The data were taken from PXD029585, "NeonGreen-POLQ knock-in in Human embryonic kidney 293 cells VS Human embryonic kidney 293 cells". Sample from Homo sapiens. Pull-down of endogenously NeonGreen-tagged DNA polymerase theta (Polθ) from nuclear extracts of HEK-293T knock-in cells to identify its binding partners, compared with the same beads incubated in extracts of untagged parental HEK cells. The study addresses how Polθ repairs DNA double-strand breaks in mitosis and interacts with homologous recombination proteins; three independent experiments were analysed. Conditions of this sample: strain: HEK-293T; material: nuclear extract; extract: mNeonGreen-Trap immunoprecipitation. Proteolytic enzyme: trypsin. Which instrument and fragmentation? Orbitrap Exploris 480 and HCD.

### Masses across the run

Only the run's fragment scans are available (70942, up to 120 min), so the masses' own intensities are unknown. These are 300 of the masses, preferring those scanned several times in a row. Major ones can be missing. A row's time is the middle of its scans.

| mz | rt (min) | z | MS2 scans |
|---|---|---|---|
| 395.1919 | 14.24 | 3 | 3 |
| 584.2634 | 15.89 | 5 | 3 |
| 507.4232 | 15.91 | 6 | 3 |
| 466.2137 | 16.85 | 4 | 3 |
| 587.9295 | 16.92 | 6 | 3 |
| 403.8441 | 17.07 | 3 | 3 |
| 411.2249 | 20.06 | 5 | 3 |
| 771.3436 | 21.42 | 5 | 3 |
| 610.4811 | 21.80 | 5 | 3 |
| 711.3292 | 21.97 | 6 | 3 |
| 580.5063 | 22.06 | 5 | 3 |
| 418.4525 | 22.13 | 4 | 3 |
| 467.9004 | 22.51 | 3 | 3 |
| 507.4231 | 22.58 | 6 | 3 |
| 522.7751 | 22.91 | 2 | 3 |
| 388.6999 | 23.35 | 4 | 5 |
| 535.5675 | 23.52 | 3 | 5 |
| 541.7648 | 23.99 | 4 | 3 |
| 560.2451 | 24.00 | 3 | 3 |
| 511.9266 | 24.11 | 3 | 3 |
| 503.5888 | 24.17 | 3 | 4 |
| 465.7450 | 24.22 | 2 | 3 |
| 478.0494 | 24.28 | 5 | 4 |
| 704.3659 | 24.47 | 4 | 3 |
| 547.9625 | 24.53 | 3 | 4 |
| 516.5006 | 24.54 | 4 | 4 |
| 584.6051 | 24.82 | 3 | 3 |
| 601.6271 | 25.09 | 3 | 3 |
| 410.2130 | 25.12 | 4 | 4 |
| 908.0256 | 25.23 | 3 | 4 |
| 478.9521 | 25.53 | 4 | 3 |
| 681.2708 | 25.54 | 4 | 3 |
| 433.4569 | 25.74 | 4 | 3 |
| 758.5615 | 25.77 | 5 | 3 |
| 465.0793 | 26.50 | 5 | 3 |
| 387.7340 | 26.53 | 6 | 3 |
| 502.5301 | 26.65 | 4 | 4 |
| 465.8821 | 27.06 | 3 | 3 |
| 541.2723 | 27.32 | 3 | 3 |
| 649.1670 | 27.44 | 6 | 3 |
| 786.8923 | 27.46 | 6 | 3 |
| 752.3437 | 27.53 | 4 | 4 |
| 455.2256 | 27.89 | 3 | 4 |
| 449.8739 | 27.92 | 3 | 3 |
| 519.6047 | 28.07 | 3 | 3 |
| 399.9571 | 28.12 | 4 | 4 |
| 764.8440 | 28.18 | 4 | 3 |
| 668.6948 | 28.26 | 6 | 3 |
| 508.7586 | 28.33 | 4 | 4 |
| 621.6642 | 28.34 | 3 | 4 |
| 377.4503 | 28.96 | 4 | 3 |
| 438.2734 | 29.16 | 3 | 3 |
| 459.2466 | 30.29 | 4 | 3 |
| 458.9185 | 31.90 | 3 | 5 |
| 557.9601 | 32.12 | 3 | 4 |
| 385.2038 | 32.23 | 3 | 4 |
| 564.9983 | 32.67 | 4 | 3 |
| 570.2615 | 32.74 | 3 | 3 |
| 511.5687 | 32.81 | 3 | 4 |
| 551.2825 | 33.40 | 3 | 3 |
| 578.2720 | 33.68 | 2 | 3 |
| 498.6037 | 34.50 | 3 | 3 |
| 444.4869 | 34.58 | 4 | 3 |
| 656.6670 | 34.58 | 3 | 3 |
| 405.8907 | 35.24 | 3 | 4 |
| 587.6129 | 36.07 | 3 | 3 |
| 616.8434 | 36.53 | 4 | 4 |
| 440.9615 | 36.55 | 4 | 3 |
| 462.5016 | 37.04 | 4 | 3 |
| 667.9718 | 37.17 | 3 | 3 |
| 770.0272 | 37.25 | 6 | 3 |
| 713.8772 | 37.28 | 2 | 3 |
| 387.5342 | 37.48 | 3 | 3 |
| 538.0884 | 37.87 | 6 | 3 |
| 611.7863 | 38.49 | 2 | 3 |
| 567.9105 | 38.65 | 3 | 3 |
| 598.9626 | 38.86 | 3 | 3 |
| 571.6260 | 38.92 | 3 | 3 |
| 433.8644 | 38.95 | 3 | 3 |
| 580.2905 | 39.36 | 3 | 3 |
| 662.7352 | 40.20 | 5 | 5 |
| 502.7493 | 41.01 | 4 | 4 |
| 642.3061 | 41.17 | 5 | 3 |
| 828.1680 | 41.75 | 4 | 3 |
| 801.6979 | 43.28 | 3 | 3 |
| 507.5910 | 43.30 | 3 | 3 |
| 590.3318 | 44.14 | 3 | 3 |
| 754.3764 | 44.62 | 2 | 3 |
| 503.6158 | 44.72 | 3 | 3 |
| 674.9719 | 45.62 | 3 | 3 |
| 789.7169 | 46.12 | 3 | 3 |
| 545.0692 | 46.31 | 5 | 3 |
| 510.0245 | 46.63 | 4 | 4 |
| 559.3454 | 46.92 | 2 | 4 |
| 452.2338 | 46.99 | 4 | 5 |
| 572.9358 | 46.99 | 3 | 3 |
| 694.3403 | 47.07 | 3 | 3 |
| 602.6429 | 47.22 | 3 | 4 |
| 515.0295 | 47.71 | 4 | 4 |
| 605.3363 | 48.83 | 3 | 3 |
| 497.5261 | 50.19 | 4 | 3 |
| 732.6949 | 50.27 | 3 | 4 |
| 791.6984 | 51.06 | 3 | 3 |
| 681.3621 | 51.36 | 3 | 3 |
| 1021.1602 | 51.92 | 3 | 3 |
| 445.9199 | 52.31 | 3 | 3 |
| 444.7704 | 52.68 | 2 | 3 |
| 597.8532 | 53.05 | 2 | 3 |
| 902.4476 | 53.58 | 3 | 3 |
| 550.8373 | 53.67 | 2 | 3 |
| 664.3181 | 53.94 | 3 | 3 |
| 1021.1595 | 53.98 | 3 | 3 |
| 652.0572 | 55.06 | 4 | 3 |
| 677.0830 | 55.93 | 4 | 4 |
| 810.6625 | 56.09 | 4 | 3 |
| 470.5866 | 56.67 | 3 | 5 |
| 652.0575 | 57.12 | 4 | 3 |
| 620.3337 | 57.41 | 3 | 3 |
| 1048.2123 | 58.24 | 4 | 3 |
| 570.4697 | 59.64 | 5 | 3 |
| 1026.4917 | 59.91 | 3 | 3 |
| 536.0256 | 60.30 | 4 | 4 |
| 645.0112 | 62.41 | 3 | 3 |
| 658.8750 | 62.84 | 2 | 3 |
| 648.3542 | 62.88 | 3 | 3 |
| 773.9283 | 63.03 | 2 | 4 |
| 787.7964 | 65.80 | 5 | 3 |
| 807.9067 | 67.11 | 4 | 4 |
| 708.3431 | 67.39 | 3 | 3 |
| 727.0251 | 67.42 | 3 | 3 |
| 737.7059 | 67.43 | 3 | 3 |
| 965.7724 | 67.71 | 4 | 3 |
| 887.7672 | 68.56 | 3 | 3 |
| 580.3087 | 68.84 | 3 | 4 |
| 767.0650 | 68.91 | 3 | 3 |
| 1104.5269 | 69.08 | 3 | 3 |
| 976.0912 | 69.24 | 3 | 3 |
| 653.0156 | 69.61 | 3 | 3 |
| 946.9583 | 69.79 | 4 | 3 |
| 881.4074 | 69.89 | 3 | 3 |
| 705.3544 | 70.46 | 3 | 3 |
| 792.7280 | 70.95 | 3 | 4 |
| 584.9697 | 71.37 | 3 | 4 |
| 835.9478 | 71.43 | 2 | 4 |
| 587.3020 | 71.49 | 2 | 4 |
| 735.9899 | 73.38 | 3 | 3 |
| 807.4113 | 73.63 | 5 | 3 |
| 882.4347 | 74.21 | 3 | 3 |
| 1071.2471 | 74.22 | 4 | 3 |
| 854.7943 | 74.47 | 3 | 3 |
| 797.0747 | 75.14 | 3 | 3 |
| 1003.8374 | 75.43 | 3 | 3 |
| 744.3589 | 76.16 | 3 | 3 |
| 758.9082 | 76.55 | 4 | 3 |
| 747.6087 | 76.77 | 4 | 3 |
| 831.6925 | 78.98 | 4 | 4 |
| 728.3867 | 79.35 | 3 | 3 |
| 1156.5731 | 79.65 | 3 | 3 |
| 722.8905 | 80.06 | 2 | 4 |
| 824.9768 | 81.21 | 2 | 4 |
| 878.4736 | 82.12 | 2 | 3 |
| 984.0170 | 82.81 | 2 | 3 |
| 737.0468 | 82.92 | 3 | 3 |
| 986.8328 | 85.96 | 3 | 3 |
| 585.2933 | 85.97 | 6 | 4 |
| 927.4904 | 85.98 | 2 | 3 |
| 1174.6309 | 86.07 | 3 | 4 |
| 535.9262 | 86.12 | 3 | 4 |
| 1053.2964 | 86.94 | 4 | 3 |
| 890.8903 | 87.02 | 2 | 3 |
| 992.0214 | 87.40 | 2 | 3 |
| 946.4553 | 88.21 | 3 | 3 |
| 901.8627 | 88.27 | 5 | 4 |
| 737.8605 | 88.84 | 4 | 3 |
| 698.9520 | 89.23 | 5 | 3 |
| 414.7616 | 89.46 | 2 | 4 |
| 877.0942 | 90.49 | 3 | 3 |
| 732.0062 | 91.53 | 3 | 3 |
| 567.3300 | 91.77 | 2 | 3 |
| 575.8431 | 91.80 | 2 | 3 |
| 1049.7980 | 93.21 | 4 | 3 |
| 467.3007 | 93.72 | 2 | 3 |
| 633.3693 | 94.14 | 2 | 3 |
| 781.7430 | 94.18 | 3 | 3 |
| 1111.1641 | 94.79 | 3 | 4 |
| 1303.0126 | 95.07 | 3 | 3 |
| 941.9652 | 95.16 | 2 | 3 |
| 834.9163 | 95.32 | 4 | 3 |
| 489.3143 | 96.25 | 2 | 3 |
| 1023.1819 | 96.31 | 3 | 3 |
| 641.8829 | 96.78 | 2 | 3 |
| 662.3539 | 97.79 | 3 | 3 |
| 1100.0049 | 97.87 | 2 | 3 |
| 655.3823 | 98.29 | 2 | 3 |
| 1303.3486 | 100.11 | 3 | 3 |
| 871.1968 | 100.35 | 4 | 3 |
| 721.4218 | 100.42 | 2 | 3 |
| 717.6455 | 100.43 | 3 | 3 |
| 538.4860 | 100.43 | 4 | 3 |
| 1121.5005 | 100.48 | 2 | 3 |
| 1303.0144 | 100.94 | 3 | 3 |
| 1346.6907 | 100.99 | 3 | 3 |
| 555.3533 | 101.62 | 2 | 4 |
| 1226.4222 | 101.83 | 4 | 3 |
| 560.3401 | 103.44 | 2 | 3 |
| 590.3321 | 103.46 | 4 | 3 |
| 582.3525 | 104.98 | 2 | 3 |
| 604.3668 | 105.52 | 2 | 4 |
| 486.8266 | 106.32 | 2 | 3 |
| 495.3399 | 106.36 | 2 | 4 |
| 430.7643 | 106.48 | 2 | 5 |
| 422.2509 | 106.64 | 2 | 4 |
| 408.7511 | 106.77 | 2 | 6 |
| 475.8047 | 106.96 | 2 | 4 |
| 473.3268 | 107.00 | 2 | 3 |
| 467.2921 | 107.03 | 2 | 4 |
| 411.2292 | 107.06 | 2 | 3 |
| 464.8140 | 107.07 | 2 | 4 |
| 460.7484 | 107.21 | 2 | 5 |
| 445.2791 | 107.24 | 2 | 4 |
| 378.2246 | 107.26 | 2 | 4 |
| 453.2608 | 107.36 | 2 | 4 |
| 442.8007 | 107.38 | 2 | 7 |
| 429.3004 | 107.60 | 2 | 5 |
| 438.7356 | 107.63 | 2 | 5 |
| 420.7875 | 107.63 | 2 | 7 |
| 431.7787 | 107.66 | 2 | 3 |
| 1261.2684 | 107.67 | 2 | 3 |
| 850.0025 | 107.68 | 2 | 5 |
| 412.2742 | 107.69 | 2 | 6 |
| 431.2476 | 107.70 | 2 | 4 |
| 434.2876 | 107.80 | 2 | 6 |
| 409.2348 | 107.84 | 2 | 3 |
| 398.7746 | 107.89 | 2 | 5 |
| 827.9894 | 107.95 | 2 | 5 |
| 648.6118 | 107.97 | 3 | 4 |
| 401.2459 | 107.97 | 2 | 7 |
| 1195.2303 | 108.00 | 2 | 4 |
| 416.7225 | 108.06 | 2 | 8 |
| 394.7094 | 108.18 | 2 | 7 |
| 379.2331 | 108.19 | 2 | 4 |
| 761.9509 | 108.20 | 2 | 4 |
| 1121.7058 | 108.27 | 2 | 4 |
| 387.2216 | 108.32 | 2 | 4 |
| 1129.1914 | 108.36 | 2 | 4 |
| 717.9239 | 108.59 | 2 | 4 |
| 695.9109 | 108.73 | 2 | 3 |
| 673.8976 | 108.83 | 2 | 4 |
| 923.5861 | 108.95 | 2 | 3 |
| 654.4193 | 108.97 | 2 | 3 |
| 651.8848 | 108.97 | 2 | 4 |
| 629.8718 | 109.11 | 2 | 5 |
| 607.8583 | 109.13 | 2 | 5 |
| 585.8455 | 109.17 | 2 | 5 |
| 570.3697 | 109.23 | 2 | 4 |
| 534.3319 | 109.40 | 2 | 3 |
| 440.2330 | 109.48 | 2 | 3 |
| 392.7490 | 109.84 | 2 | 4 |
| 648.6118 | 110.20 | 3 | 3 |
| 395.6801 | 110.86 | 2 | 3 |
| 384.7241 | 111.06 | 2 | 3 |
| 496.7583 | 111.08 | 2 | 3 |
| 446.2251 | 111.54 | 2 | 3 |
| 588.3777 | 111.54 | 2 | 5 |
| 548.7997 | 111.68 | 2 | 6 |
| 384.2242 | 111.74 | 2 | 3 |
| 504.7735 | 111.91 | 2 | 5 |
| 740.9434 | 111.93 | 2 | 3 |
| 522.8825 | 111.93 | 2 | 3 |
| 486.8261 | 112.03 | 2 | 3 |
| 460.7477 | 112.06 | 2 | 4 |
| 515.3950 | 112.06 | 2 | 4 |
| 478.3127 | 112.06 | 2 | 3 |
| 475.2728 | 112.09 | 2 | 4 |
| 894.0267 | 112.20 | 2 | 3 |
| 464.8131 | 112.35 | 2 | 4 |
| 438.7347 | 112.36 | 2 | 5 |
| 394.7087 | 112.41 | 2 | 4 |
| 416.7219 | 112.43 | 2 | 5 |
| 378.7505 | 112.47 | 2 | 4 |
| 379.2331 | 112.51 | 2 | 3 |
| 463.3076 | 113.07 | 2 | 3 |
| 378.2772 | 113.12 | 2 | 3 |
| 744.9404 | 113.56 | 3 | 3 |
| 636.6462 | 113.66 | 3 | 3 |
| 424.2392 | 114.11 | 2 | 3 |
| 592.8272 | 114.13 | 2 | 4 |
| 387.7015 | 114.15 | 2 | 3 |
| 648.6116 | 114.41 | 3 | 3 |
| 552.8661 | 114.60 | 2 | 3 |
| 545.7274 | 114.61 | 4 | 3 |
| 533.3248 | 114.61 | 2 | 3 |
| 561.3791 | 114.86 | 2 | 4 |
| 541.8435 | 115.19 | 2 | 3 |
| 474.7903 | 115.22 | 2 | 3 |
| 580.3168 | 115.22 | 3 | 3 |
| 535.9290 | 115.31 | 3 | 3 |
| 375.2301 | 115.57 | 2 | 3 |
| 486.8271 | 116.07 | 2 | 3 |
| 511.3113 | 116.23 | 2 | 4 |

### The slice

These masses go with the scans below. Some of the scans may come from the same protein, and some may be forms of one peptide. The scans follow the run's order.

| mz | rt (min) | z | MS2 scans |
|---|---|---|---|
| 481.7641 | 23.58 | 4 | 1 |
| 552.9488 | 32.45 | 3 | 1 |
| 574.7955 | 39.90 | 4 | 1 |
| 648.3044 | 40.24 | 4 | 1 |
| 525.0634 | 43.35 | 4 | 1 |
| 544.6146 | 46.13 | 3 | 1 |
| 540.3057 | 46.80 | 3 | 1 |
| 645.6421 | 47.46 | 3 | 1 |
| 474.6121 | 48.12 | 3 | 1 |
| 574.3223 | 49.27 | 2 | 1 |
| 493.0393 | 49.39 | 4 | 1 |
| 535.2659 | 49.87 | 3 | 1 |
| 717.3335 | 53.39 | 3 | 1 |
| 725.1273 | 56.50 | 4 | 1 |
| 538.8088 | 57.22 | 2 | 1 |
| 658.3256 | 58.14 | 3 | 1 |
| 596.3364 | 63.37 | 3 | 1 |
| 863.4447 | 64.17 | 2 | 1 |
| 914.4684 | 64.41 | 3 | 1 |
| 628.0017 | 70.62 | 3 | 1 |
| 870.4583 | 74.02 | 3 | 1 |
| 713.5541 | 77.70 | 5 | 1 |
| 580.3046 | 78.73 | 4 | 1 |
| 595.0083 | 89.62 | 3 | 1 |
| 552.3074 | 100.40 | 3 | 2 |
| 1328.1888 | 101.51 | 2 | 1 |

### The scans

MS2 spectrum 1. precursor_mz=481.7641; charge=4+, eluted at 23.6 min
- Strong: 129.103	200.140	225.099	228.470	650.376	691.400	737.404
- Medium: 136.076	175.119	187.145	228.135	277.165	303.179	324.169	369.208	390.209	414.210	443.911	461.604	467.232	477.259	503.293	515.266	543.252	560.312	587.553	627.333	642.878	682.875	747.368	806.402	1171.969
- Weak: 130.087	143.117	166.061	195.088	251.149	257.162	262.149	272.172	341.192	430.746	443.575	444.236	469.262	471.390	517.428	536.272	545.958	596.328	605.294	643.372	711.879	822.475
Top candidate: REQEPTERPLKGIQSR (confidence 99%)
Source protein: Death-inducer obliterator 1 (DIDO1, Q9BTC0)
Fragment annotation: y1 = 175.119 | y2 = 262.149 | y3 = 390.209 | b3 = 414.210 | precursor-H2O++++ = 477.259 | y4 = 503.293 | b4 = 543.252 | y5 = 560.312 | y11++ = 642.878 | b11++ = 682.875 | y12++ = 691.400

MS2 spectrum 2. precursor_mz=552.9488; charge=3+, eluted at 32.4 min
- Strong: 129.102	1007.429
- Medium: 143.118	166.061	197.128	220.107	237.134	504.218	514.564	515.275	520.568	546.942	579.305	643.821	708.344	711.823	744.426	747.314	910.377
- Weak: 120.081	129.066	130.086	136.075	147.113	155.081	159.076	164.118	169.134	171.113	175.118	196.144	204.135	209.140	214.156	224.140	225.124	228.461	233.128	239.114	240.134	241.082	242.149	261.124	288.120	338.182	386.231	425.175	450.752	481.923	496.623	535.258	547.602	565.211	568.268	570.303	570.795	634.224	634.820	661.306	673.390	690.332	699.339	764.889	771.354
Top candidate: QLEEQEEALRQQR (confidence 99%)
Source protein: Death-inducer obliterator 1 (DIDO1, Q9BTC0)
Fragment annotation: y1 = 175.118 | a2 = 214.156 | b2-H2O = 224.140 | b2-NH3 = 225.124 | b2 = 242.149 | y6++ = 386.231 | y7++ = 450.752 | y8++ = 515.275 | precursor-H2O+++ = 546.942 | y4-NH3 = 570.303 | y9-NH3++ = 570.795 | y9++ = 579.305 | y10-H2O++ = 634.820 | y10++ = 643.821 | y11-H2O++ = 699.339 | y11++ = 708.344 | y12++ = 764.889

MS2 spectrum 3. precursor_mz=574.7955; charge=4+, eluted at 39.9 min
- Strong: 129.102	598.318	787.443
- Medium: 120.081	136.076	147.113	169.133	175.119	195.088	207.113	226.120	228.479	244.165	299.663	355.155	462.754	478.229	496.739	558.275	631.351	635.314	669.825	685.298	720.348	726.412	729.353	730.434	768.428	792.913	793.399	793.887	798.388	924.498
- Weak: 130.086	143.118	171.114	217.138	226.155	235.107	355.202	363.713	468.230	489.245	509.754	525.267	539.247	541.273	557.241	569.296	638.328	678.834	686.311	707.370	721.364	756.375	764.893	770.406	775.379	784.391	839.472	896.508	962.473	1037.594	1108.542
Top candidate: KSFDPSAREPPGSTAGLPQEPK (confidence 99%)
Source protein: Death-inducer obliterator 1 (DIDO1, Q9BTC0)
Fragment annotation: immonium F = 120.081 | y1-H2O = 129.102 | y1-NH3 = 130.086 | y1 = 147.113 | y2-H2O = 226.155 | y2 = 244.165 | y5++ = 299.663 | y3-H2O = 355.202 | b4 = 478.229 | b9++ = 509.754 | internal-PSARE = 541.273 | b10++ = 558.275 | y5 = 598.318 | b12++ = 635.314 | internal-PSAREP = 638.328 | b13-H2O++ = 669.825 | b13++ = 678.834 | b14-H2O++ = 720.348 | b14++ = 729.353 | y7 = 768.428 | b16-H2O++ = 784.391 | b16++ = 793.399 | y8 = 839.472 | b19++ = 962.473

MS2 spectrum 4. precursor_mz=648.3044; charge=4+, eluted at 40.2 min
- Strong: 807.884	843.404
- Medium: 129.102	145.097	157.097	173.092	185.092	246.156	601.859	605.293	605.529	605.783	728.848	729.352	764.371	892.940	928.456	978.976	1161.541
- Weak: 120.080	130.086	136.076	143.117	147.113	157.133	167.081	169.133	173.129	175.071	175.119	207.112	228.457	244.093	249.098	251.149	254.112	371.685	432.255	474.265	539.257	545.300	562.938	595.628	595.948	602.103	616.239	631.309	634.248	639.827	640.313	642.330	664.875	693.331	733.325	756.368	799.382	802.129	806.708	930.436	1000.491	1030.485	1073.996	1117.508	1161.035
Top candidate: TAPSSSCTAVASAASRPDSTHMVEAR (confidence 99%)
Source protein: Death-inducer obliterator 1 (DIDO1, Q9BTC0)
Fragment annotation: a2 = 145.097 | internal-PS-CO = 157.097 | internal-PS-H2O = 167.081 | b2 = 173.092 | internal-SS = 175.071 | y1 = 175.119 | internal-PS = 185.092 | y2 = 246.156 | y6++ = 371.685 | y4 = 474.265 | y17+++ = 595.628 | b7-H2O = 616.239 | b7 = 634.248 | y12++ = 693.331 | y13++ = 728.848 | y13++ isotope = 729.352 | y14++ = 764.371 | y15-NH3++ = 799.382 | y24+++ = 806.708 | y15++ = 807.884 | y7 = 843.404 | y17++ = 892.940 | y18++ = 928.456 | y8 = 930.436 | y19++ = 978.976 | y20++ = 1030.485 | y21++ = 1073.996 | y22++ = 1117.508 | y23++ = 1161.035 | y23++ isotope = 1161.541

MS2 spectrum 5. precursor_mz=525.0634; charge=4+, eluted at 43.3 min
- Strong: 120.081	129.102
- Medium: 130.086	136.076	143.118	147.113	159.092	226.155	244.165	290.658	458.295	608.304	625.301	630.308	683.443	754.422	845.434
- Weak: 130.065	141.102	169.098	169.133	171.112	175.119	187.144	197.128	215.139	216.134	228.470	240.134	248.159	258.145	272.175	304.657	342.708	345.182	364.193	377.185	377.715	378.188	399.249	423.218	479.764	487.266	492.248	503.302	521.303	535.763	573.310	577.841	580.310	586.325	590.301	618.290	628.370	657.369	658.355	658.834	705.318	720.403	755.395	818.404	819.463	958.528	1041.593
Top candidate: KFEKPVLTLTEQPKPLTK (confidence 90%)
Source protein: GATOR2 complex protein MIOS (MIOS, Q9NXC5)
Fragment annotation: immonium F = 120.081 | y1-H2O = 129.102 | y1-NH3 = 130.086 | y1 = 147.113 | y2 = 248.159 | y4 = 458.295 | y9++ = 521.303 | y10++ = 577.841 | y11++ = 628.370 | y6 = 683.443 | y9 = 1041.593

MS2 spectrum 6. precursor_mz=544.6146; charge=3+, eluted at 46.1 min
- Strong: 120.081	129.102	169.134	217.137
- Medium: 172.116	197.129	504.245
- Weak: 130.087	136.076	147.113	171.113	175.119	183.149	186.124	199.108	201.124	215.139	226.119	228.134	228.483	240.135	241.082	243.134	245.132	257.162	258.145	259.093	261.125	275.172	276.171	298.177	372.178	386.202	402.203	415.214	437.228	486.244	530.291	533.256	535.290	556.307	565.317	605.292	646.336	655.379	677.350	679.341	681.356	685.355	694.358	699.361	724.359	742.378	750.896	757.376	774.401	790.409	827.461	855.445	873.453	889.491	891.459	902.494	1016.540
Top candidate: MLEELNKQIEEQK (confidence 99%)
Source protein: Death-inducer obliterator 1 (DIDO1, Q9BTC0)
Fragment annotation: y1-H2O = 129.102 | y1-NH3 = 130.087 | y1 = 147.113 | a2 = 217.137 | b2 = 245.132 | y2-H2O = 257.162 | y2-NH3 = 258.145 | y2 = 275.172 | internal-LEE = 372.178 | y3-H2O = 386.202 | y4 = 533.256 | y9-H2O++ = 556.307 | y9++ = 565.317 | y5 = 646.336 | b11++ = 679.341 | y11-H2O++ = 685.355 | y11++ = 694.358 | y12-NH3++ = 742.378 | y12++ = 750.896 | y6-NH3 = 757.376 | y6 = 774.401 | y7 = 902.494 | y8 = 1016.540

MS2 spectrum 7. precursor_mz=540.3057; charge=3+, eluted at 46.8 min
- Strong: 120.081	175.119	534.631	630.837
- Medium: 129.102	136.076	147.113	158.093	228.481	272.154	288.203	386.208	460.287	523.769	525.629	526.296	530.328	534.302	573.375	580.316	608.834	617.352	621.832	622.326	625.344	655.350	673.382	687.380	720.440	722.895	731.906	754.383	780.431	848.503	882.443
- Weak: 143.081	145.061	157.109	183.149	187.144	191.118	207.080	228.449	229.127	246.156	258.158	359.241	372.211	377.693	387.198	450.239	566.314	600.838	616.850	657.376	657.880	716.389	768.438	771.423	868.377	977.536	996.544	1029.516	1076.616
Top candidate: RTERVEQFLTIAR (confidence 99%)
Source protein: Death-inducer obliterator 1 (DIDO1, Q9BTC0)
Fragment annotation: immonium F = 120.081 | y1-H2O = 157.109 | y1-NH3 = 158.093 | y1 = 175.119 | y2-NH3 = 229.127 | y2 = 246.156 | b2 = 258.158 | b4++ = 272.154 | y3 = 359.241 | b6-NH3++ = 377.693 | b6++ = 386.208 | b3 = 387.198 | b7++ = 450.239 | y4 = 460.287 | b8++ = 523.769 | precursor-H2O+++ = 534.302 | precursor-NH3+++ = 534.631 | y5 = 573.375 | b9++ = 580.316 | y10++ = 616.850 | y10++ isotope = 617.352 | b10-H2O++ = 621.832 | b10-NH3++ = 622.326 | b5-NH3 = 625.344 | b10++ = 630.837 | b11++ = 687.380 | y6 = 720.440 | b12++ = 722.895 | y12++ = 731.906 | b6-NH3 = 754.383 | b6 = 771.423 | y7 = 848.503 | b7-NH3 = 882.443 | y8 = 977.536 | b8-NH3 = 1029.516 | y9 = 1076.616

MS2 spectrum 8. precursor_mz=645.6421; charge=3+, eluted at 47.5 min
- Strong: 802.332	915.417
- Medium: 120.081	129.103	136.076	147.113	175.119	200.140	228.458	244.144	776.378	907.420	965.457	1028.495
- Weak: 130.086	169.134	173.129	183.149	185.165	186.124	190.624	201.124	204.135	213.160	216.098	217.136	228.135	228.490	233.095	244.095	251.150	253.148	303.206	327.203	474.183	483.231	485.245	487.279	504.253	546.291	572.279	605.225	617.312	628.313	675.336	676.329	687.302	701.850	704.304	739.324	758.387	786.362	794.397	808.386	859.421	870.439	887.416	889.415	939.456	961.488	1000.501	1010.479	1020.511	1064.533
Top candidate: RVNDSDDLIMTENEVGK (confidence 99%)
Source protein: Death-inducer obliterator 1 (DIDO1, Q9BTC0)
Fragment annotation: b2-NH3++ = 120.081 | y1-H2O = 129.103 | y1-NH3 = 130.086 | y1 = 147.113 | y2-H2O = 186.124 | y2 = 204.135 | internal-EN-CO = 216.098 | internal-MT = 233.095 | internal-EN = 244.095 | y3 = 303.206 | internal-TENE = 474.183 | b4 = 485.245 | y5 = 546.291 | b5 = 572.279 | y6 = 675.336 | b6 = 687.302 | y7 = 776.378 | b7 = 802.332 | a8 = 887.416 | y8-H2O = 889.415 | y8 = 907.420 | b8 = 915.417 | a9 = 1000.501 | b9-H2O = 1010.479 | y9 = 1020.511 | b9 = 1028.495

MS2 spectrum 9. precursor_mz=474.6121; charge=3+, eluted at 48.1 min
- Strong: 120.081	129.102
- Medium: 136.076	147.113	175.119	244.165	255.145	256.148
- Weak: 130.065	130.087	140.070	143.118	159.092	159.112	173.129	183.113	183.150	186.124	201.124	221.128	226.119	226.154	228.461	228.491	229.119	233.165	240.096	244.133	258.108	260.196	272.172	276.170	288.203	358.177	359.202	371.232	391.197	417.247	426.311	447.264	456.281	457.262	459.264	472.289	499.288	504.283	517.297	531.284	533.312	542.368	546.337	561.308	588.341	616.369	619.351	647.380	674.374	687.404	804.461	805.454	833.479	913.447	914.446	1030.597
Top candidate: FKDLIGKEFVPK selected as M+1 (confidence 99%)
Source protein: GATOR2 complex protein MIOS (MIOS, Q9NXC5)
Fragment annotation: immonium F = 120.081 | y1-H2O = 129.102 | y1-NH3 = 130.087 | y1 = 147.113 | y2-H2O = 226.154 | b4-NH3++ = 244.133 | y2 = 244.165 | b2 = 276.170 | b3 = 391.197 | b8-H2O++ = 457.262 | y4-H2O = 472.289 | b4 = 504.283 | b9-NH3++ = 531.284 | y5 = 619.351 | y7 = 804.461

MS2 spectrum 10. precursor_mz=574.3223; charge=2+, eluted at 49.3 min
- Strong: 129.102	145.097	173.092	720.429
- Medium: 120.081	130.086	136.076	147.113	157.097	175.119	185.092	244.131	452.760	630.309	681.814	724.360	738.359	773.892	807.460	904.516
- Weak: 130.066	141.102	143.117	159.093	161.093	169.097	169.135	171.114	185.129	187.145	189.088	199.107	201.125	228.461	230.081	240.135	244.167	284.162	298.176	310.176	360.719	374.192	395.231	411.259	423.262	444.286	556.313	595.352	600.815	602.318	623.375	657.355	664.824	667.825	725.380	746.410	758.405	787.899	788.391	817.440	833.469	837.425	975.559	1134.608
Top candidate: TAAPSPSLLYK (confidence 99%)
Source protein: Death-inducer obliterator 1 (DIDO1, Q9BTC0)
Fragment annotation: y1-H2O = 129.102 | y1-NH3 = 130.086 | immonium Y = 136.076 | internal-AP-CO = 141.102 | a2 = 145.097 | y1 = 147.113 | internal-PS-CO = 157.097 | internal-AP = 169.097 | b2 = 173.092 | internal-PS = 185.092 | internal-SL = 201.125 | internal-AAP = 240.135 | b3 = 244.131 | internal-PSL = 298.176 | y2 = 310.176 | y6++ = 360.719 | y7-H2O++ = 395.231 | internal-PSLL = 411.259 | y3 = 423.262 | y8++ = 452.760 | y5 = 623.375 | y6 = 720.429 | b8 = 725.380 | y7 = 807.460 | y8 = 904.516 | y9 = 975.559

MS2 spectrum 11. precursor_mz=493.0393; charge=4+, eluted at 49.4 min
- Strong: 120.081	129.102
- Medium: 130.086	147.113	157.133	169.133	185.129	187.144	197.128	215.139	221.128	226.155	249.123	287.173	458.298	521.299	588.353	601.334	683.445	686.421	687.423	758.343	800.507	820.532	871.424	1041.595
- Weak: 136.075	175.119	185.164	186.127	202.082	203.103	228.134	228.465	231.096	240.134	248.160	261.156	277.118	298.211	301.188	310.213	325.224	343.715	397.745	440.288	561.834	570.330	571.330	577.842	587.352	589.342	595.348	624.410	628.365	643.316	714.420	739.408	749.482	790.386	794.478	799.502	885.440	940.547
Relative to scan 5, this peptide measures about 128.10 Da lighter. Recurring here: that scan's y1, y2, y4, y6, y9, y9++, y10++ and y11++.
Top candidate: FEKPVLTLTEQPKPLTK (confidence 99%)
Source protein: GATOR2 complex protein MIOS (MIOS, Q9NXC5)
Fragment annotation: immonium F = 120.081 | y1-H2O = 129.102 | y1-NH3 = 130.086 | y1 = 147.113 | y2 = 248.160 | a2 = 249.123 | b2 = 277.118 | internal-PVL = 310.213 | internal-KPV = 325.224 | y7-NH3++ = 397.745 | y4-H2O = 440.288 | y4 = 458.298 | y9++ = 521.299 | y10++ = 577.842 | b5 = 601.334 | y11++ = 628.365 | y6 = 683.445 | b6 = 714.420 | y7-NH3 = 794.478 | y8 = 940.547 | y9 = 1041.595
Looks chimeric with: ALLVQVVNK [z=2] - b2 = 185.129 | y2 = 261.156 | b3 = 298.211 | y5 = 587.352 | b6 = 624.410 | y6 = 686.421 | y7 = 799.502

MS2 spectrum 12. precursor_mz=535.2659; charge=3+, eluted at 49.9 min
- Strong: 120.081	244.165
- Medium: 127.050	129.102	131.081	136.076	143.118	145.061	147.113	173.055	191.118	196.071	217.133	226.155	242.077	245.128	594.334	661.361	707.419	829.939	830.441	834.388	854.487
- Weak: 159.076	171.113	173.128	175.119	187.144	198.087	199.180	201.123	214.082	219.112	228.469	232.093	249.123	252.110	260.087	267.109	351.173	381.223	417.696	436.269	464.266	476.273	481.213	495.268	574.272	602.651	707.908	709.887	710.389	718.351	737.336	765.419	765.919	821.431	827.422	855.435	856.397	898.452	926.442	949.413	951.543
Top candidate: AVQGVTVDPYFHDR (confidence 90%)
Source protein: GATOR2 complex protein MIOS (MIOS, Q9NXC5)
Fragment annotation: immonium F = 120.081 | immonium Y = 136.076 | a2 = 143.118 | b2 = 171.113 | y1 = 175.119 | y6++ = 417.696 | y4 = 574.272 | y5 = 737.336 | y6 = 834.388 | y7 = 949.413
Looks chimeric with: DGSAFEDGLRHPFIVNHPK [z=4] - y1 = 147.113 | b2 = 173.055 | y2 = 244.165 | b3 = 260.087 | y3 = 381.223 | y4 = 495.268 | y5 = 594.334 | y6 = 707.419 | y7 = 854.487 | y8 = 951.543

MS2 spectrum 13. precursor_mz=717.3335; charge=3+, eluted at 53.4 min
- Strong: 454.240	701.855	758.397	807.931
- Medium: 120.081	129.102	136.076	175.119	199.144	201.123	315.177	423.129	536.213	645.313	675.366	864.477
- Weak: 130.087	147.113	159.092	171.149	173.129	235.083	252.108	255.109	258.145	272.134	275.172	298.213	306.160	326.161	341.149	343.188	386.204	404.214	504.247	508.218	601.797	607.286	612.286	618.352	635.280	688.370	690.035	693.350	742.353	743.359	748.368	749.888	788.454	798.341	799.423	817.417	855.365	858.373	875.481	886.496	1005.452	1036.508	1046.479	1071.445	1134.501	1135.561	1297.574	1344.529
Top candidate: WRPGDADGTDCTSIGTIEQK (confidence 99%)
Source protein: Death-inducer obliterator 1 (DIDO1, Q9BTC0)
Fragment annotation: y1-H2O = 129.102 | y1-NH3 = 130.087 | y1 = 147.113 | immonium W = 159.092 | y2-NH3 = 258.145 | y2 = 275.172 | b2-NH3 = 326.161 | b2 = 343.188 | y3-H2O = 386.204 | y3 = 404.214 | b5 = 612.286 | y5 = 618.352 | y6 = 675.366 | y7 = 788.454 | b7 = 798.341 | b8 = 855.365 | y8 = 875.481 | b10 = 1071.445 | b13-H2O = 1344.529

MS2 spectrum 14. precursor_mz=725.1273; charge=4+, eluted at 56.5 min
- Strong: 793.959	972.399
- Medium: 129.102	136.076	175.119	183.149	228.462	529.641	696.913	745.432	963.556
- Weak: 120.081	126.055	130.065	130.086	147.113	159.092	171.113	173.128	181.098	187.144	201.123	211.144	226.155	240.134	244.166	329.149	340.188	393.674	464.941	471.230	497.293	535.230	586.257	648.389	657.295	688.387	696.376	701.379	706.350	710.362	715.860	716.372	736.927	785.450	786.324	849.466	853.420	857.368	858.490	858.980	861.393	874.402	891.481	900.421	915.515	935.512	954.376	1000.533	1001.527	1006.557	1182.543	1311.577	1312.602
Top candidate: REGAGDAEADPLEPPPPQQQLGLSLRR (confidence 99%)
Source protein: Death-inducer obliterator 1 (DIDO1, Q9BTC0)
Fragment annotation: internal-LG = 171.113 | internal-LS-CO = 173.128 | y1 = 175.119 | internal-PL-CO = 183.149 | internal-LS = 201.123 | internal-PL = 211.144 | b7++ = 329.149 | internal-PLE = 340.188 | b8++ = 393.674 | y12+++ = 464.941 | b5 = 471.230 | y13+++ = 497.293 | y14+++ = 529.641 | b11++ = 535.230 | b6 = 586.257 | y11++ = 648.389 | b7 = 657.295 | y12-NH3++ = 688.387 | y12++ = 696.913 | y13-NH3++ = 736.927 | y13++ = 745.432 | y14-NH3++ = 785.450 | b8 = 786.324 | y14++ = 793.959 | y15-H2O++ = 849.466 | b9 = 857.368 | y15++ = 858.490 | b10-H2O = 954.376 | y17++ = 963.556 | b10 = 972.399 | b12 = 1182.543 | b13 = 1311.577

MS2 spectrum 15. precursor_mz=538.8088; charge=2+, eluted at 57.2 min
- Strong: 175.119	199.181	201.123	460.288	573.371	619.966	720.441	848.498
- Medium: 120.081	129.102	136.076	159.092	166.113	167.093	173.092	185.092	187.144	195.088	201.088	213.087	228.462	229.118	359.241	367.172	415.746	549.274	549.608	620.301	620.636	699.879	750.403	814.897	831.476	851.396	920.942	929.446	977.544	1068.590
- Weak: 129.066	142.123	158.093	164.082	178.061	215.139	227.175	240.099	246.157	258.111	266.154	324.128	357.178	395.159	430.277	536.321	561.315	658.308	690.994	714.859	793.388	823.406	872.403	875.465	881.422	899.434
Compared with scan 7, the neutral mass is about 542.29 Da lighter. The peaks in common include that scan's y1, y2, y3, y4, y5, y6, y7 and y8.
Top candidate: VEQFLTIAR (confidence 99%)
Source protein: Death-inducer obliterator 1 (DIDO1, Q9BTC0)
Fragment annotation: immonium F = 120.081 | y1-NH3 = 158.093 | y1 = 175.119 | a2 = 201.123 | b2 = 229.118 | y2 = 246.157 | b3 = 357.178 | y3 = 359.241 | y7-H2O++ = 415.746 | y4 = 460.288 | y5 = 573.371 | y6 = 720.441 | y7 = 848.498 | y8 = 977.544

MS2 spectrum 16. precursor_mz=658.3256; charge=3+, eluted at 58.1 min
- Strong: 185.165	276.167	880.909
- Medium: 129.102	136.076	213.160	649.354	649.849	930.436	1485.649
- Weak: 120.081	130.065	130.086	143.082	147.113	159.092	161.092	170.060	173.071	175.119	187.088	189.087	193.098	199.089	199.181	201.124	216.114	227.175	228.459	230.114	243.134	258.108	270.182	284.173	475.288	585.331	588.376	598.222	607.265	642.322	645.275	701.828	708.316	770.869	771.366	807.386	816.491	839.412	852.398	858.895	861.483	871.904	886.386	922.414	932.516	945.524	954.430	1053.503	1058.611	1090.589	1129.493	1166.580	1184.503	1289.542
Top candidate: LVGYTVRFDDVTSEDTR (confidence 99%)
Source protein: ATP-dependent RNA helicase DHX33 (DHX33, Q9H6R0)
Fragment annotation: immonium F = 120.081 | immonium Y = 136.076 | internal-TS-CO = 161.092 | y1 = 175.119 | a2 = 185.165 | internal-TS = 189.087 | internal-TV = 201.124 | b2 = 213.160 | b3 = 270.182 | y2 = 276.167 | y5 = 607.265 | y6 = 708.316 | y13++ = 770.869 | y13++ isotope = 771.366 | y7 = 807.386 | y14++ = 852.398 | y15-H2O++ = 871.904 | y15++ = 880.909 | y8 = 922.414 | y16++ = 930.436 | b10 = 1166.580 | y10 = 1184.503

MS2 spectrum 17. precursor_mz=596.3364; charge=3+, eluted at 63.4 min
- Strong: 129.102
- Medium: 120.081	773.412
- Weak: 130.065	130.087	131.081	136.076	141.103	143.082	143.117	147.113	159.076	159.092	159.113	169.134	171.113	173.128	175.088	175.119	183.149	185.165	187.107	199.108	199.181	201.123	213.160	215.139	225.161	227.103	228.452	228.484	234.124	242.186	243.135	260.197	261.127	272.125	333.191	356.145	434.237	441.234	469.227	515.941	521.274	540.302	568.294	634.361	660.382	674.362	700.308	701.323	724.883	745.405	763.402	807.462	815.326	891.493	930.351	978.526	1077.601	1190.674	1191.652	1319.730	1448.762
Top candidate: LKPEELVSKELSTWK (confidence 99%)
Source protein: Death-inducer obliterator 1 (DIDO1, Q9BTC0)
Fragment annotation: y1-H2O = 129.102 | y1-NH3 = 130.087 | y1 = 147.113 | immonium W = 159.092 | b2-NH3 = 225.161 | b2 = 242.186 | y2 = 333.191 | internal-PEE = 356.145 | y3 = 434.237 | internal-PEEL = 469.227 | y13+++ = 515.941 | y4 = 521.274 | internal-PEELV = 568.294 | y5 = 634.361 | y12++ = 724.883 | y6 = 763.402 | y13++ = 773.412 | y7 = 891.493 | y8 = 978.526 | y9 = 1077.601 | y10 = 1190.674 | y11 = 1319.730 | y12 = 1448.762

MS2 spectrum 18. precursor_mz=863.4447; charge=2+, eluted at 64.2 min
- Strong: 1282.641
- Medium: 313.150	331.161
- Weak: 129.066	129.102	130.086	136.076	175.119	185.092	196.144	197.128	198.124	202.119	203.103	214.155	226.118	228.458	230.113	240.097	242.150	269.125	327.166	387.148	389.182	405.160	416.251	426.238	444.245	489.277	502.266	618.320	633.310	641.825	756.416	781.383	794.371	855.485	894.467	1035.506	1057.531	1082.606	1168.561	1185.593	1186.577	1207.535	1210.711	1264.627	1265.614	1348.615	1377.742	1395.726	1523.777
Top candidate: TTQIPQYLYEGGISR (confidence 99%)
Source protein: ATP-dependent RNA helicase DHX33 (DHX33, Q9H6R0)
Fragment annotation: immonium Y = 136.076 | y1 = 175.119 | b2-H2O = 185.092 | internal-PQ-CO = 198.124 | internal-TQ-CO = 202.119 | b2 = 203.103 | internal-QI-CO = 214.155 | internal-PQ = 226.118 | internal-TQ = 230.113 | internal-QI = 242.150 | b3-H2O = 313.150 | b3 = 331.161 | internal-PQY = 389.182 | a4 = 416.251 | b4-H2O = 426.238 | b4 = 444.245 | y5 = 489.277 | internal-IPQY = 502.266 | y6 = 618.320 | y11-NH3++ = 633.310 | y11++ = 641.825 | y7 = 781.383 | internal-PQYLYE = 794.371 | y8 = 894.467 | y9 = 1057.531 | y10-NH3 = 1168.561 | y10 = 1185.593 | y11-H2O = 1264.627 | y11-NH3 = 1265.614 | y11 = 1282.641 | y12 = 1395.726 | y13 = 1523.777

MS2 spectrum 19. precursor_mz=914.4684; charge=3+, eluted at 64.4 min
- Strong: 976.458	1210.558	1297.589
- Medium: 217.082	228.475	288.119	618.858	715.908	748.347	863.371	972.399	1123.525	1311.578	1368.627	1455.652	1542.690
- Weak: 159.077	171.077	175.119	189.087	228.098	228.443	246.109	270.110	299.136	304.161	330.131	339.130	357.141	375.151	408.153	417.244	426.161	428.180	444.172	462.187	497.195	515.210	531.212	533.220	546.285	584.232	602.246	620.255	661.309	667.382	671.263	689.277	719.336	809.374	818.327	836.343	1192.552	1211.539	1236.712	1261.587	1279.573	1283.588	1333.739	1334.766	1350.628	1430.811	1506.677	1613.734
Relative to scan 14, this peptide measures about 156.10 Da lighter. Shared peaks include scan 14's b10, b13 and y1. Shifted by that mass, divided by the ion's charge: that scan's y12++ to 618.858 (y11++ here), y13++ to 667.382 (y12++ here), y14++ to 715.908 (y13++ here).
Top candidate: REGAGDAEADPLEPPPPQQQLGLSLR (confidence 60%) / other (confidence 40%)
Source protein: Death-inducer obliterator 1 (DIDO1, Q9BTC0), if the peptide is right
Fragment annotation: y1 = 175.119 | y11++ = 618.858 | y12++ = 667.382 | y13++ = 715.908 | b10 = 972.399 | y11 = 1236.712 | a13 = 1283.588 | b13 = 1311.578 | y13 = 1430.811
Looks chimeric with: TDASSASSFLDSDELER [z=2] - b2 = 217.082 | b3 = 288.119 | y2 = 304.161 | b4 = 375.151 | y3 = 417.244 | b6 = 533.220 | y4 = 546.285 | b7 = 620.255 | y6 = 748.347 | y7 = 863.371 | y8 = 976.458 | y9 = 1123.525 | y10 = 1210.558 | y11 = 1297.589 | y12 = 1368.627 | y13 = 1455.652 | y14 = 1542.690 | y15 = 1613.734

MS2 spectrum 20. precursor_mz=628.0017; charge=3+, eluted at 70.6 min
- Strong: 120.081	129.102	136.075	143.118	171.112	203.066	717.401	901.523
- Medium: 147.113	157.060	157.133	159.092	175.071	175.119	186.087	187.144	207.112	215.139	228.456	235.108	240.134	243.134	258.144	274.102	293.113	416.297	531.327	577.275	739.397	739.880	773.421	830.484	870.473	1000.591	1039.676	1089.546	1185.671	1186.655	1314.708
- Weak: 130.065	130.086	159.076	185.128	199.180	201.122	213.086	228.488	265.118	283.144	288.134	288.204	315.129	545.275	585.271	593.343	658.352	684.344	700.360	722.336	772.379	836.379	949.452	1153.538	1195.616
Top candidate: VASFYEGQVAIWDLRK (confidence 99%)
Source protein: GATOR2 complex protein MIOS (MIOS, Q9NXC5)
Fragment annotation: immonium F = 120.081 | y1-H2O = 129.102 | y1-NH3 = 130.086 | immonium Y = 136.075 | a2 = 143.118 | y1 = 147.113 | internal-AI-CO = 157.133 | internal-AS = 159.076 | immonium W = 159.092 | b2 = 171.112 | internal-AI = 185.128 | internal-GQ = 186.087 | internal-SF-CO = 207.112 | internal-SF = 235.108 | b3-H2O = 240.134 | b3 = 258.144 | internal-YE-CO = 265.118 | internal-YE = 293.113 | internal-EGQ = 315.129 | y3 = 416.297 | y4 = 531.327 | y10++ = 593.343 | y5 = 717.401 | y12++ = 739.397 | y6 = 830.484 | y7 = 901.523 | y8 = 1000.591 | y10 = 1185.671 | y11 = 1314.708
Looks chimeric with: SDALETLGFLNHYQM(ox)K [z=3] - b2 = 203.066 | b3 = 274.102 | y4 = 585.271 | y7 = 949.452 | y9 = 1153.538

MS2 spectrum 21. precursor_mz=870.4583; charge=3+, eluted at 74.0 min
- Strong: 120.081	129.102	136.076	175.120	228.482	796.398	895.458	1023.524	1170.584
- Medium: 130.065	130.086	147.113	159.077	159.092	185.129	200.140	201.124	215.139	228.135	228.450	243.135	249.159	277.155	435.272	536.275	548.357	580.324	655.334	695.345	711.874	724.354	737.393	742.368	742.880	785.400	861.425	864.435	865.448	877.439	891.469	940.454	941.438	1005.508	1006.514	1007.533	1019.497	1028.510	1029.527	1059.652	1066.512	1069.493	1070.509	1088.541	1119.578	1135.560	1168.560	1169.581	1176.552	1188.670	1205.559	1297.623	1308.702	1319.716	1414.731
Top candidate: IALHIEKEMFNLFQVTDNRYK (confidence 99%)
Source protein: Death-inducer obliterator 1 (DIDO1, Q9BTC0)
Fragment annotation: immonium F = 120.081 | y1-H2O = 129.102 | y1-NH3 = 130.086 | immonium Y = 136.076 | y1 = 147.113 | b2 = 185.129 | internal-NL-CO = 200.140 | internal-VT = 201.124 | internal-IE-CO = 215.139 | internal-NL = 228.135 | internal-IE = 243.135 | b4 = 435.272 | b5 = 548.357 | y4 = 580.324 | b11-NH3++ = 655.334 | y5 = 695.345 | b12-NH3++ = 711.874 | b13-NH3++ = 785.400 | y6 = 796.398 | y7 = 895.458 | y8-H2O = 1005.508 | y8 = 1023.524 | y9 = 1170.584

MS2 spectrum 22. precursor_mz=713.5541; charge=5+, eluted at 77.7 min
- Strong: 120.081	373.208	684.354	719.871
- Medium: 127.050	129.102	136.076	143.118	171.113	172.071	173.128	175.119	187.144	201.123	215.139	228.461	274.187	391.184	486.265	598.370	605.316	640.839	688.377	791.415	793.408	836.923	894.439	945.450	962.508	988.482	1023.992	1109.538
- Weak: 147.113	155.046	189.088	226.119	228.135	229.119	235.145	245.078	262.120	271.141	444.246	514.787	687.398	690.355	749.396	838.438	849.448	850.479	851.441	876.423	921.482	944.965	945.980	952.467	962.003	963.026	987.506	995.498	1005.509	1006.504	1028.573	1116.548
Top candidate: GNVEDFGLRDTLSIASTDSFASAAELAEHREVR (confidence 90%)
Source protein: Mitoguardin 1 (MIGA1, Q8NAN2)
Fragment annotation: immonium F = 120.081 | internal-GL-CO = 143.118 | b2-NH3 = 155.046 | internal-GL = 171.113 | b2 = 172.071 | internal-LS-CO = 173.128 | y1 = 175.119 | internal-TL-CO = 187.144 | internal-ST = 189.088 | internal-LS = 201.123 | internal-TL = 215.139 | internal-VE = 229.119 | internal-ED = 245.078 | b3 = 271.141 | y2 = 274.187 | internal-IAST = 373.208 | internal-LRDT = 486.265 | y10++ = 605.316 | y11++ = 640.839 | y12++ = 684.354 | y13++ = 719.871 | y14++ = 793.408 | y15++ = 836.923 | y16++ = 894.439 | y17++ = 944.965 | b9 = 988.482 | y19++ = 1023.992

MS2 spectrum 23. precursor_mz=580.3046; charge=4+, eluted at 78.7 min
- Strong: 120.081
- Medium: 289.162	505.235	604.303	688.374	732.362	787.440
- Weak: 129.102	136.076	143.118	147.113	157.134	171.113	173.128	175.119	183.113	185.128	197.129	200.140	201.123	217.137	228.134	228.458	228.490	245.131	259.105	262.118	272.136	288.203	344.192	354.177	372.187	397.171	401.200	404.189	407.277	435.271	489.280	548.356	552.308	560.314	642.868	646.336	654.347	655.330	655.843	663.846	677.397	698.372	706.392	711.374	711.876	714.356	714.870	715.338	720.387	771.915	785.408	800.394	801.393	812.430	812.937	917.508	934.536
Relative to scan 21, this peptide measures about 291.16 Da lighter. Shared peaks include scan 21's b2, b4 and b5. Moved by the same mass: scan 21's y4 to 289.162 (y2 here), y5 to 404.189 (y3 here), y6 to 505.235 (y4 here), y7 to 604.303 (y5 here), y8 to 732.362 (y6 here).
Top candidate: IALHIEKEMFNLFQVTDNR (confidence 99%)
Source protein: Death-inducer obliterator 1 (DIDO1, Q9BTC0)
Fragment annotation: immonium F = 120.081 | a2 = 157.134 | internal-VT-CO = 173.128 | y1 = 175.119 | internal-VT-H2O = 183.113 | b2 = 185.128 | internal-NL-CO = 200.140 | internal-VT = 201.123 | internal-NL = 228.134 | internal-FN = 262.118 | y2-NH3 = 272.136 | y2 = 289.162 | y3 = 404.189 | a4 = 407.277 | b4 = 435.271 | y4 = 505.235 | b5 = 548.356 | y5 = 604.303 | b11-NH3++ = 655.330 | b11++ = 663.846 | b6 = 677.397 | b12-H2O++ = 711.374 | b12-NH3++ = 711.876 | y6-H2O = 714.356 | y6-NH3 = 715.338 | b12++ = 720.387 | y6 = 732.362 | b13-NH3++ = 785.408 | b8-NH3 = 917.508 | b8 = 934.536

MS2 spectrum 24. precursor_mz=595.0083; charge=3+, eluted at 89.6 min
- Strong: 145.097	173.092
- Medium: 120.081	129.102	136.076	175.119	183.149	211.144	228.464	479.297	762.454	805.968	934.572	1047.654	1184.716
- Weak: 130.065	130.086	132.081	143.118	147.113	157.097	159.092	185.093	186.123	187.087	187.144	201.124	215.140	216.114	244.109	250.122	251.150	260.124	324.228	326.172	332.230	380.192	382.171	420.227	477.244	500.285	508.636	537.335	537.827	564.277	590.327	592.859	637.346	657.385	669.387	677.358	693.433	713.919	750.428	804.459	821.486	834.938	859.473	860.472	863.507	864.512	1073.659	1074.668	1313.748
Top candidate: TASPLEHILQTLFGKK (confidence 99%)
Source protein: Death-inducer obliterator 1 (DIDO1, Q9BTC0)
Fragment annotation: immonium F = 120.081 | y1-H2O = 129.102 | y1-NH3 = 130.086 | a2 = 145.097 | y1 = 147.113 | internal-SP-CO = 157.097 | b2 = 173.092 | internal-PL-CO = 183.149 | internal-SP = 185.093 | internal-GK = 186.123 | internal-TL-CO = 187.144 | internal-PL = 211.144 | internal-TL = 215.140 | internal-HI = 251.150 | b3 = 260.124 | y3 = 332.230 | internal-LEH = 380.192 | internal-PLEH = 477.244 | y4 = 479.297 | y13+++ = 508.636 | internal-PLEHI = 590.327 | y10++ = 592.859 | y11++ = 657.385 | y6 = 693.433 | y12++ = 713.919 | y13++ = 762.454 | y7-NH3 = 804.459 | y14++ = 805.968 | y7 = 821.486 | y8 = 934.572 | y9 = 1047.654 | y10 = 1184.716 | y11 = 1313.748
Looks chimeric with: KWTTTALGLLTIPIIIHPIDR [z=4] - y1 = 175.119 | y4 = 500.285 | y5 = 637.346 | y6 = 750.428 | b8 = 859.473 | y7 = 863.507

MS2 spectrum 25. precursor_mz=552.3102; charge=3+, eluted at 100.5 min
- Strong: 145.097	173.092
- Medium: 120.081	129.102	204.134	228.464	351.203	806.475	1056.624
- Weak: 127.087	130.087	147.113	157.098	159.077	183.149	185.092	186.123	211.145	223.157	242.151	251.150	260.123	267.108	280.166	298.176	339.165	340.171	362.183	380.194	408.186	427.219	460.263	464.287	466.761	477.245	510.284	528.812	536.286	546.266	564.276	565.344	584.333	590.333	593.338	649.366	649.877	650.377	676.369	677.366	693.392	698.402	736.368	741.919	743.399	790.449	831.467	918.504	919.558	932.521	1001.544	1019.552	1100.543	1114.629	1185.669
Against scan 24, the neutral mass is about 128.09 Da lighter. The peaks in common include scan 24's b2, b3 and y1. Shifted by that mass: that scan's y3 to 204.134 (y2 here), y4 to 351.203 (y3 here), y6 to 565.344 (y5 here), y7 to 693.392 (y6 here), y8 to 806.475 (y7 here).
Top candidate: TASPLEHILQTLFGK (confidence 99%)
Source protein: Death-inducer obliterator 1 (DIDO1, Q9BTC0)
Fragment annotation: immonium F = 120.081 | y1-H2O = 129.102 | y1-NH3 = 130.087 | a2 = 145.097 | y1 = 147.113 | internal-SP-CO = 157.098 | internal-AS = 159.077 | b2 = 173.092 | internal-PL-CO = 183.149 | internal-SP = 185.092 | y2-H2O = 186.123 | y2 = 204.134 | internal-PL = 211.145 | internal-HI-CO = 223.157 | internal-LQ = 242.151 | internal-HI = 251.150 | b3 = 260.123 | internal-EH = 267.108 | internal-SPL-H2O = 280.166 | internal-SPL = 298.176 | b4-H2O = 339.165 | y3 = 351.203 | internal-LEH-H2O = 362.183 | internal-LEH = 380.194 | internal-SPLE = 427.219 | y4 = 464.287 | internal-PLEH = 477.245 | y9++ = 528.812 | y5 = 565.344 | y10-H2O++ = 584.333 | internal-PLEHI = 590.333 | y10++ = 593.338 | y11++ = 649.877 | y11++ isotope = 650.377 | y6-NH3 = 676.369 | y6 = 693.392 | y12++ = 698.402 | b7 = 736.368 | y13++ = 741.919 | y7 = 806.475 | y8 = 919.558 | y9 = 1056.624 | y10 = 1185.669

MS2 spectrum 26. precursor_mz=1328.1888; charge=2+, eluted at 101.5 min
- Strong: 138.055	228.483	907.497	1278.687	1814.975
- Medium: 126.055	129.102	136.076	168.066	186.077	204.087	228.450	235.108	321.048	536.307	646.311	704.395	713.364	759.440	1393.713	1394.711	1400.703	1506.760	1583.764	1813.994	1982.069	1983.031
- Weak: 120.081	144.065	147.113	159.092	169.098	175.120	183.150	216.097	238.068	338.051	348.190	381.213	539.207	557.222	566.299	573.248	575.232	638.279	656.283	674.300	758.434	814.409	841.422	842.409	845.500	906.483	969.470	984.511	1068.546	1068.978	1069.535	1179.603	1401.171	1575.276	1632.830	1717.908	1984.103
Top candidate: TTAEDGVPAPPLLDPIVQQFGQFSK (confidence 99%)
Source protein: Death-inducer obliterator 1 (DIDO1, Q9BTC0)
Fragment annotation: immonium F = 120.081 | y1-H2O = 129.102 | y1 = 147.113 | y3 = 381.213 | internal-PPLLD = 536.307 | b6-H2O = 557.222 | y5 = 566.299 | b6 = 575.232 | b7-H2O = 656.283 | b7 = 674.300 | y6 = 713.364 | y7 = 841.422 | y16++ = 907.497 | y8 = 969.470 | y9 = 1068.546 | y11 = 1278.687 | y12 = 1393.713 | y12 isotope = 1394.711 | y16 = 1813.994 | b18 = 1814.975 | y18 = 1982.069

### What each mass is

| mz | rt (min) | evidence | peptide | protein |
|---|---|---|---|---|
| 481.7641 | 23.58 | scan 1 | REQEPTERPLKGIQSR | DIDO1 |
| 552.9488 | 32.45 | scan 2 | QLEEQEEALRQQR | DIDO1 |
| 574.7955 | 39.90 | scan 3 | KSFDPSAREPPGSTAGLPQEPK | DIDO1 |
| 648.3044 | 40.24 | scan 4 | TAPSSSCTAVASAASRPDSTHMVEAR | DIDO1 |
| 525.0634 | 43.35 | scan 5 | KFEKPVLTLTEQPKPLTK | MIOS |
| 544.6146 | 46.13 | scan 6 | MLEELNKQIEEQK | DIDO1 |
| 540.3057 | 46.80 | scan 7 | RTERVEQFLTIAR | DIDO1 |
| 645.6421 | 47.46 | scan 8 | RVNDSDDLIMTENEVGK | DIDO1 |
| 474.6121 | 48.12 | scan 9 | FKDLIGKEFVPK selected as M+1 | MIOS |
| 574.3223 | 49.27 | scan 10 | TAAPSPSLLYK | DIDO1 |
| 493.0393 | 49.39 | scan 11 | FEKPVLTLTEQPKPLTK | MIOS |
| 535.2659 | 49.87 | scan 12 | AVQGVTVDPYFHDR | MIOS |
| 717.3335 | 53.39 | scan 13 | WRPGDADGTDCTSIGTIEQK | DIDO1 |
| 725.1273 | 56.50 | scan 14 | REGAGDAEADPLEPPPPQQQLGLSLRR | DIDO1 |
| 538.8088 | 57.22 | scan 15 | VEQFLTIAR | DIDO1 |
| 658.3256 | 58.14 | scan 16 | LVGYTVRFDDVTSEDTR | DHX33 |
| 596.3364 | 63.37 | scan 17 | LKPEELVSKELSTWK | DIDO1 |
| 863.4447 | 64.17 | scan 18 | TTQIPQYLYEGGISR | DHX33 |
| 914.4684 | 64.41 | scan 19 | REGAGDAEADPLEPPPPQQQLGLSLR (uncertain) | DIDO1, if the peptide is right |
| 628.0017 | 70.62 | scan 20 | VASFYEGQVAIWDLRK | MIOS |
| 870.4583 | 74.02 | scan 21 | IALHIEKEMFNLFQVTDNRYK | DIDO1 |
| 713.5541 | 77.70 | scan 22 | GNVEDFGLRDTLSIASTDSFASAAELAEHREVR | MIGA1 |
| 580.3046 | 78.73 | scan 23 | IALHIEKEMFNLFQVTDNR | DIDO1 |
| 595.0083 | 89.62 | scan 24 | TASPLEHILQTLFGKK | DIDO1 |
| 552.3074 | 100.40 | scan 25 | TASPLEHILQTLFGK | DIDO1 |
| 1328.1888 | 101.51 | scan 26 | TTAEDGVPAPPLLDPIVQQFGQFSK | DIDO1 |

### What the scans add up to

- Scans 1, 2, 3, 4, 6, 7, 8, 10, 13, 14, 15, 17, 21, 23, 24, 25 and 26: 17 peptides of Death-inducer obliterator 1 (DIDO1, Q9BTC0). These scans cover residues 37-63, 70-82, 172-187, 340-359, 519-529, 685-722, 757-771, 970-995, 1310-1372, 1478-1490 and 1492-1504 of its 2240 residues. Scan 19 may belong here too.
- Scans 5, 9, 11, 12 and 20: 5 peptides of GATOR2 complex protein MIOS (MIOS, Q9NXC5). These scans cover residues 100-111 and 226-272 of its 875 residues.
- Scans 16 and 18: 2 peptides of ATP-dependent RNA helicase DHX33 (DHX33, Q9H6R0). These scans cover residues 104-118 and 150-166 of its 707 residues.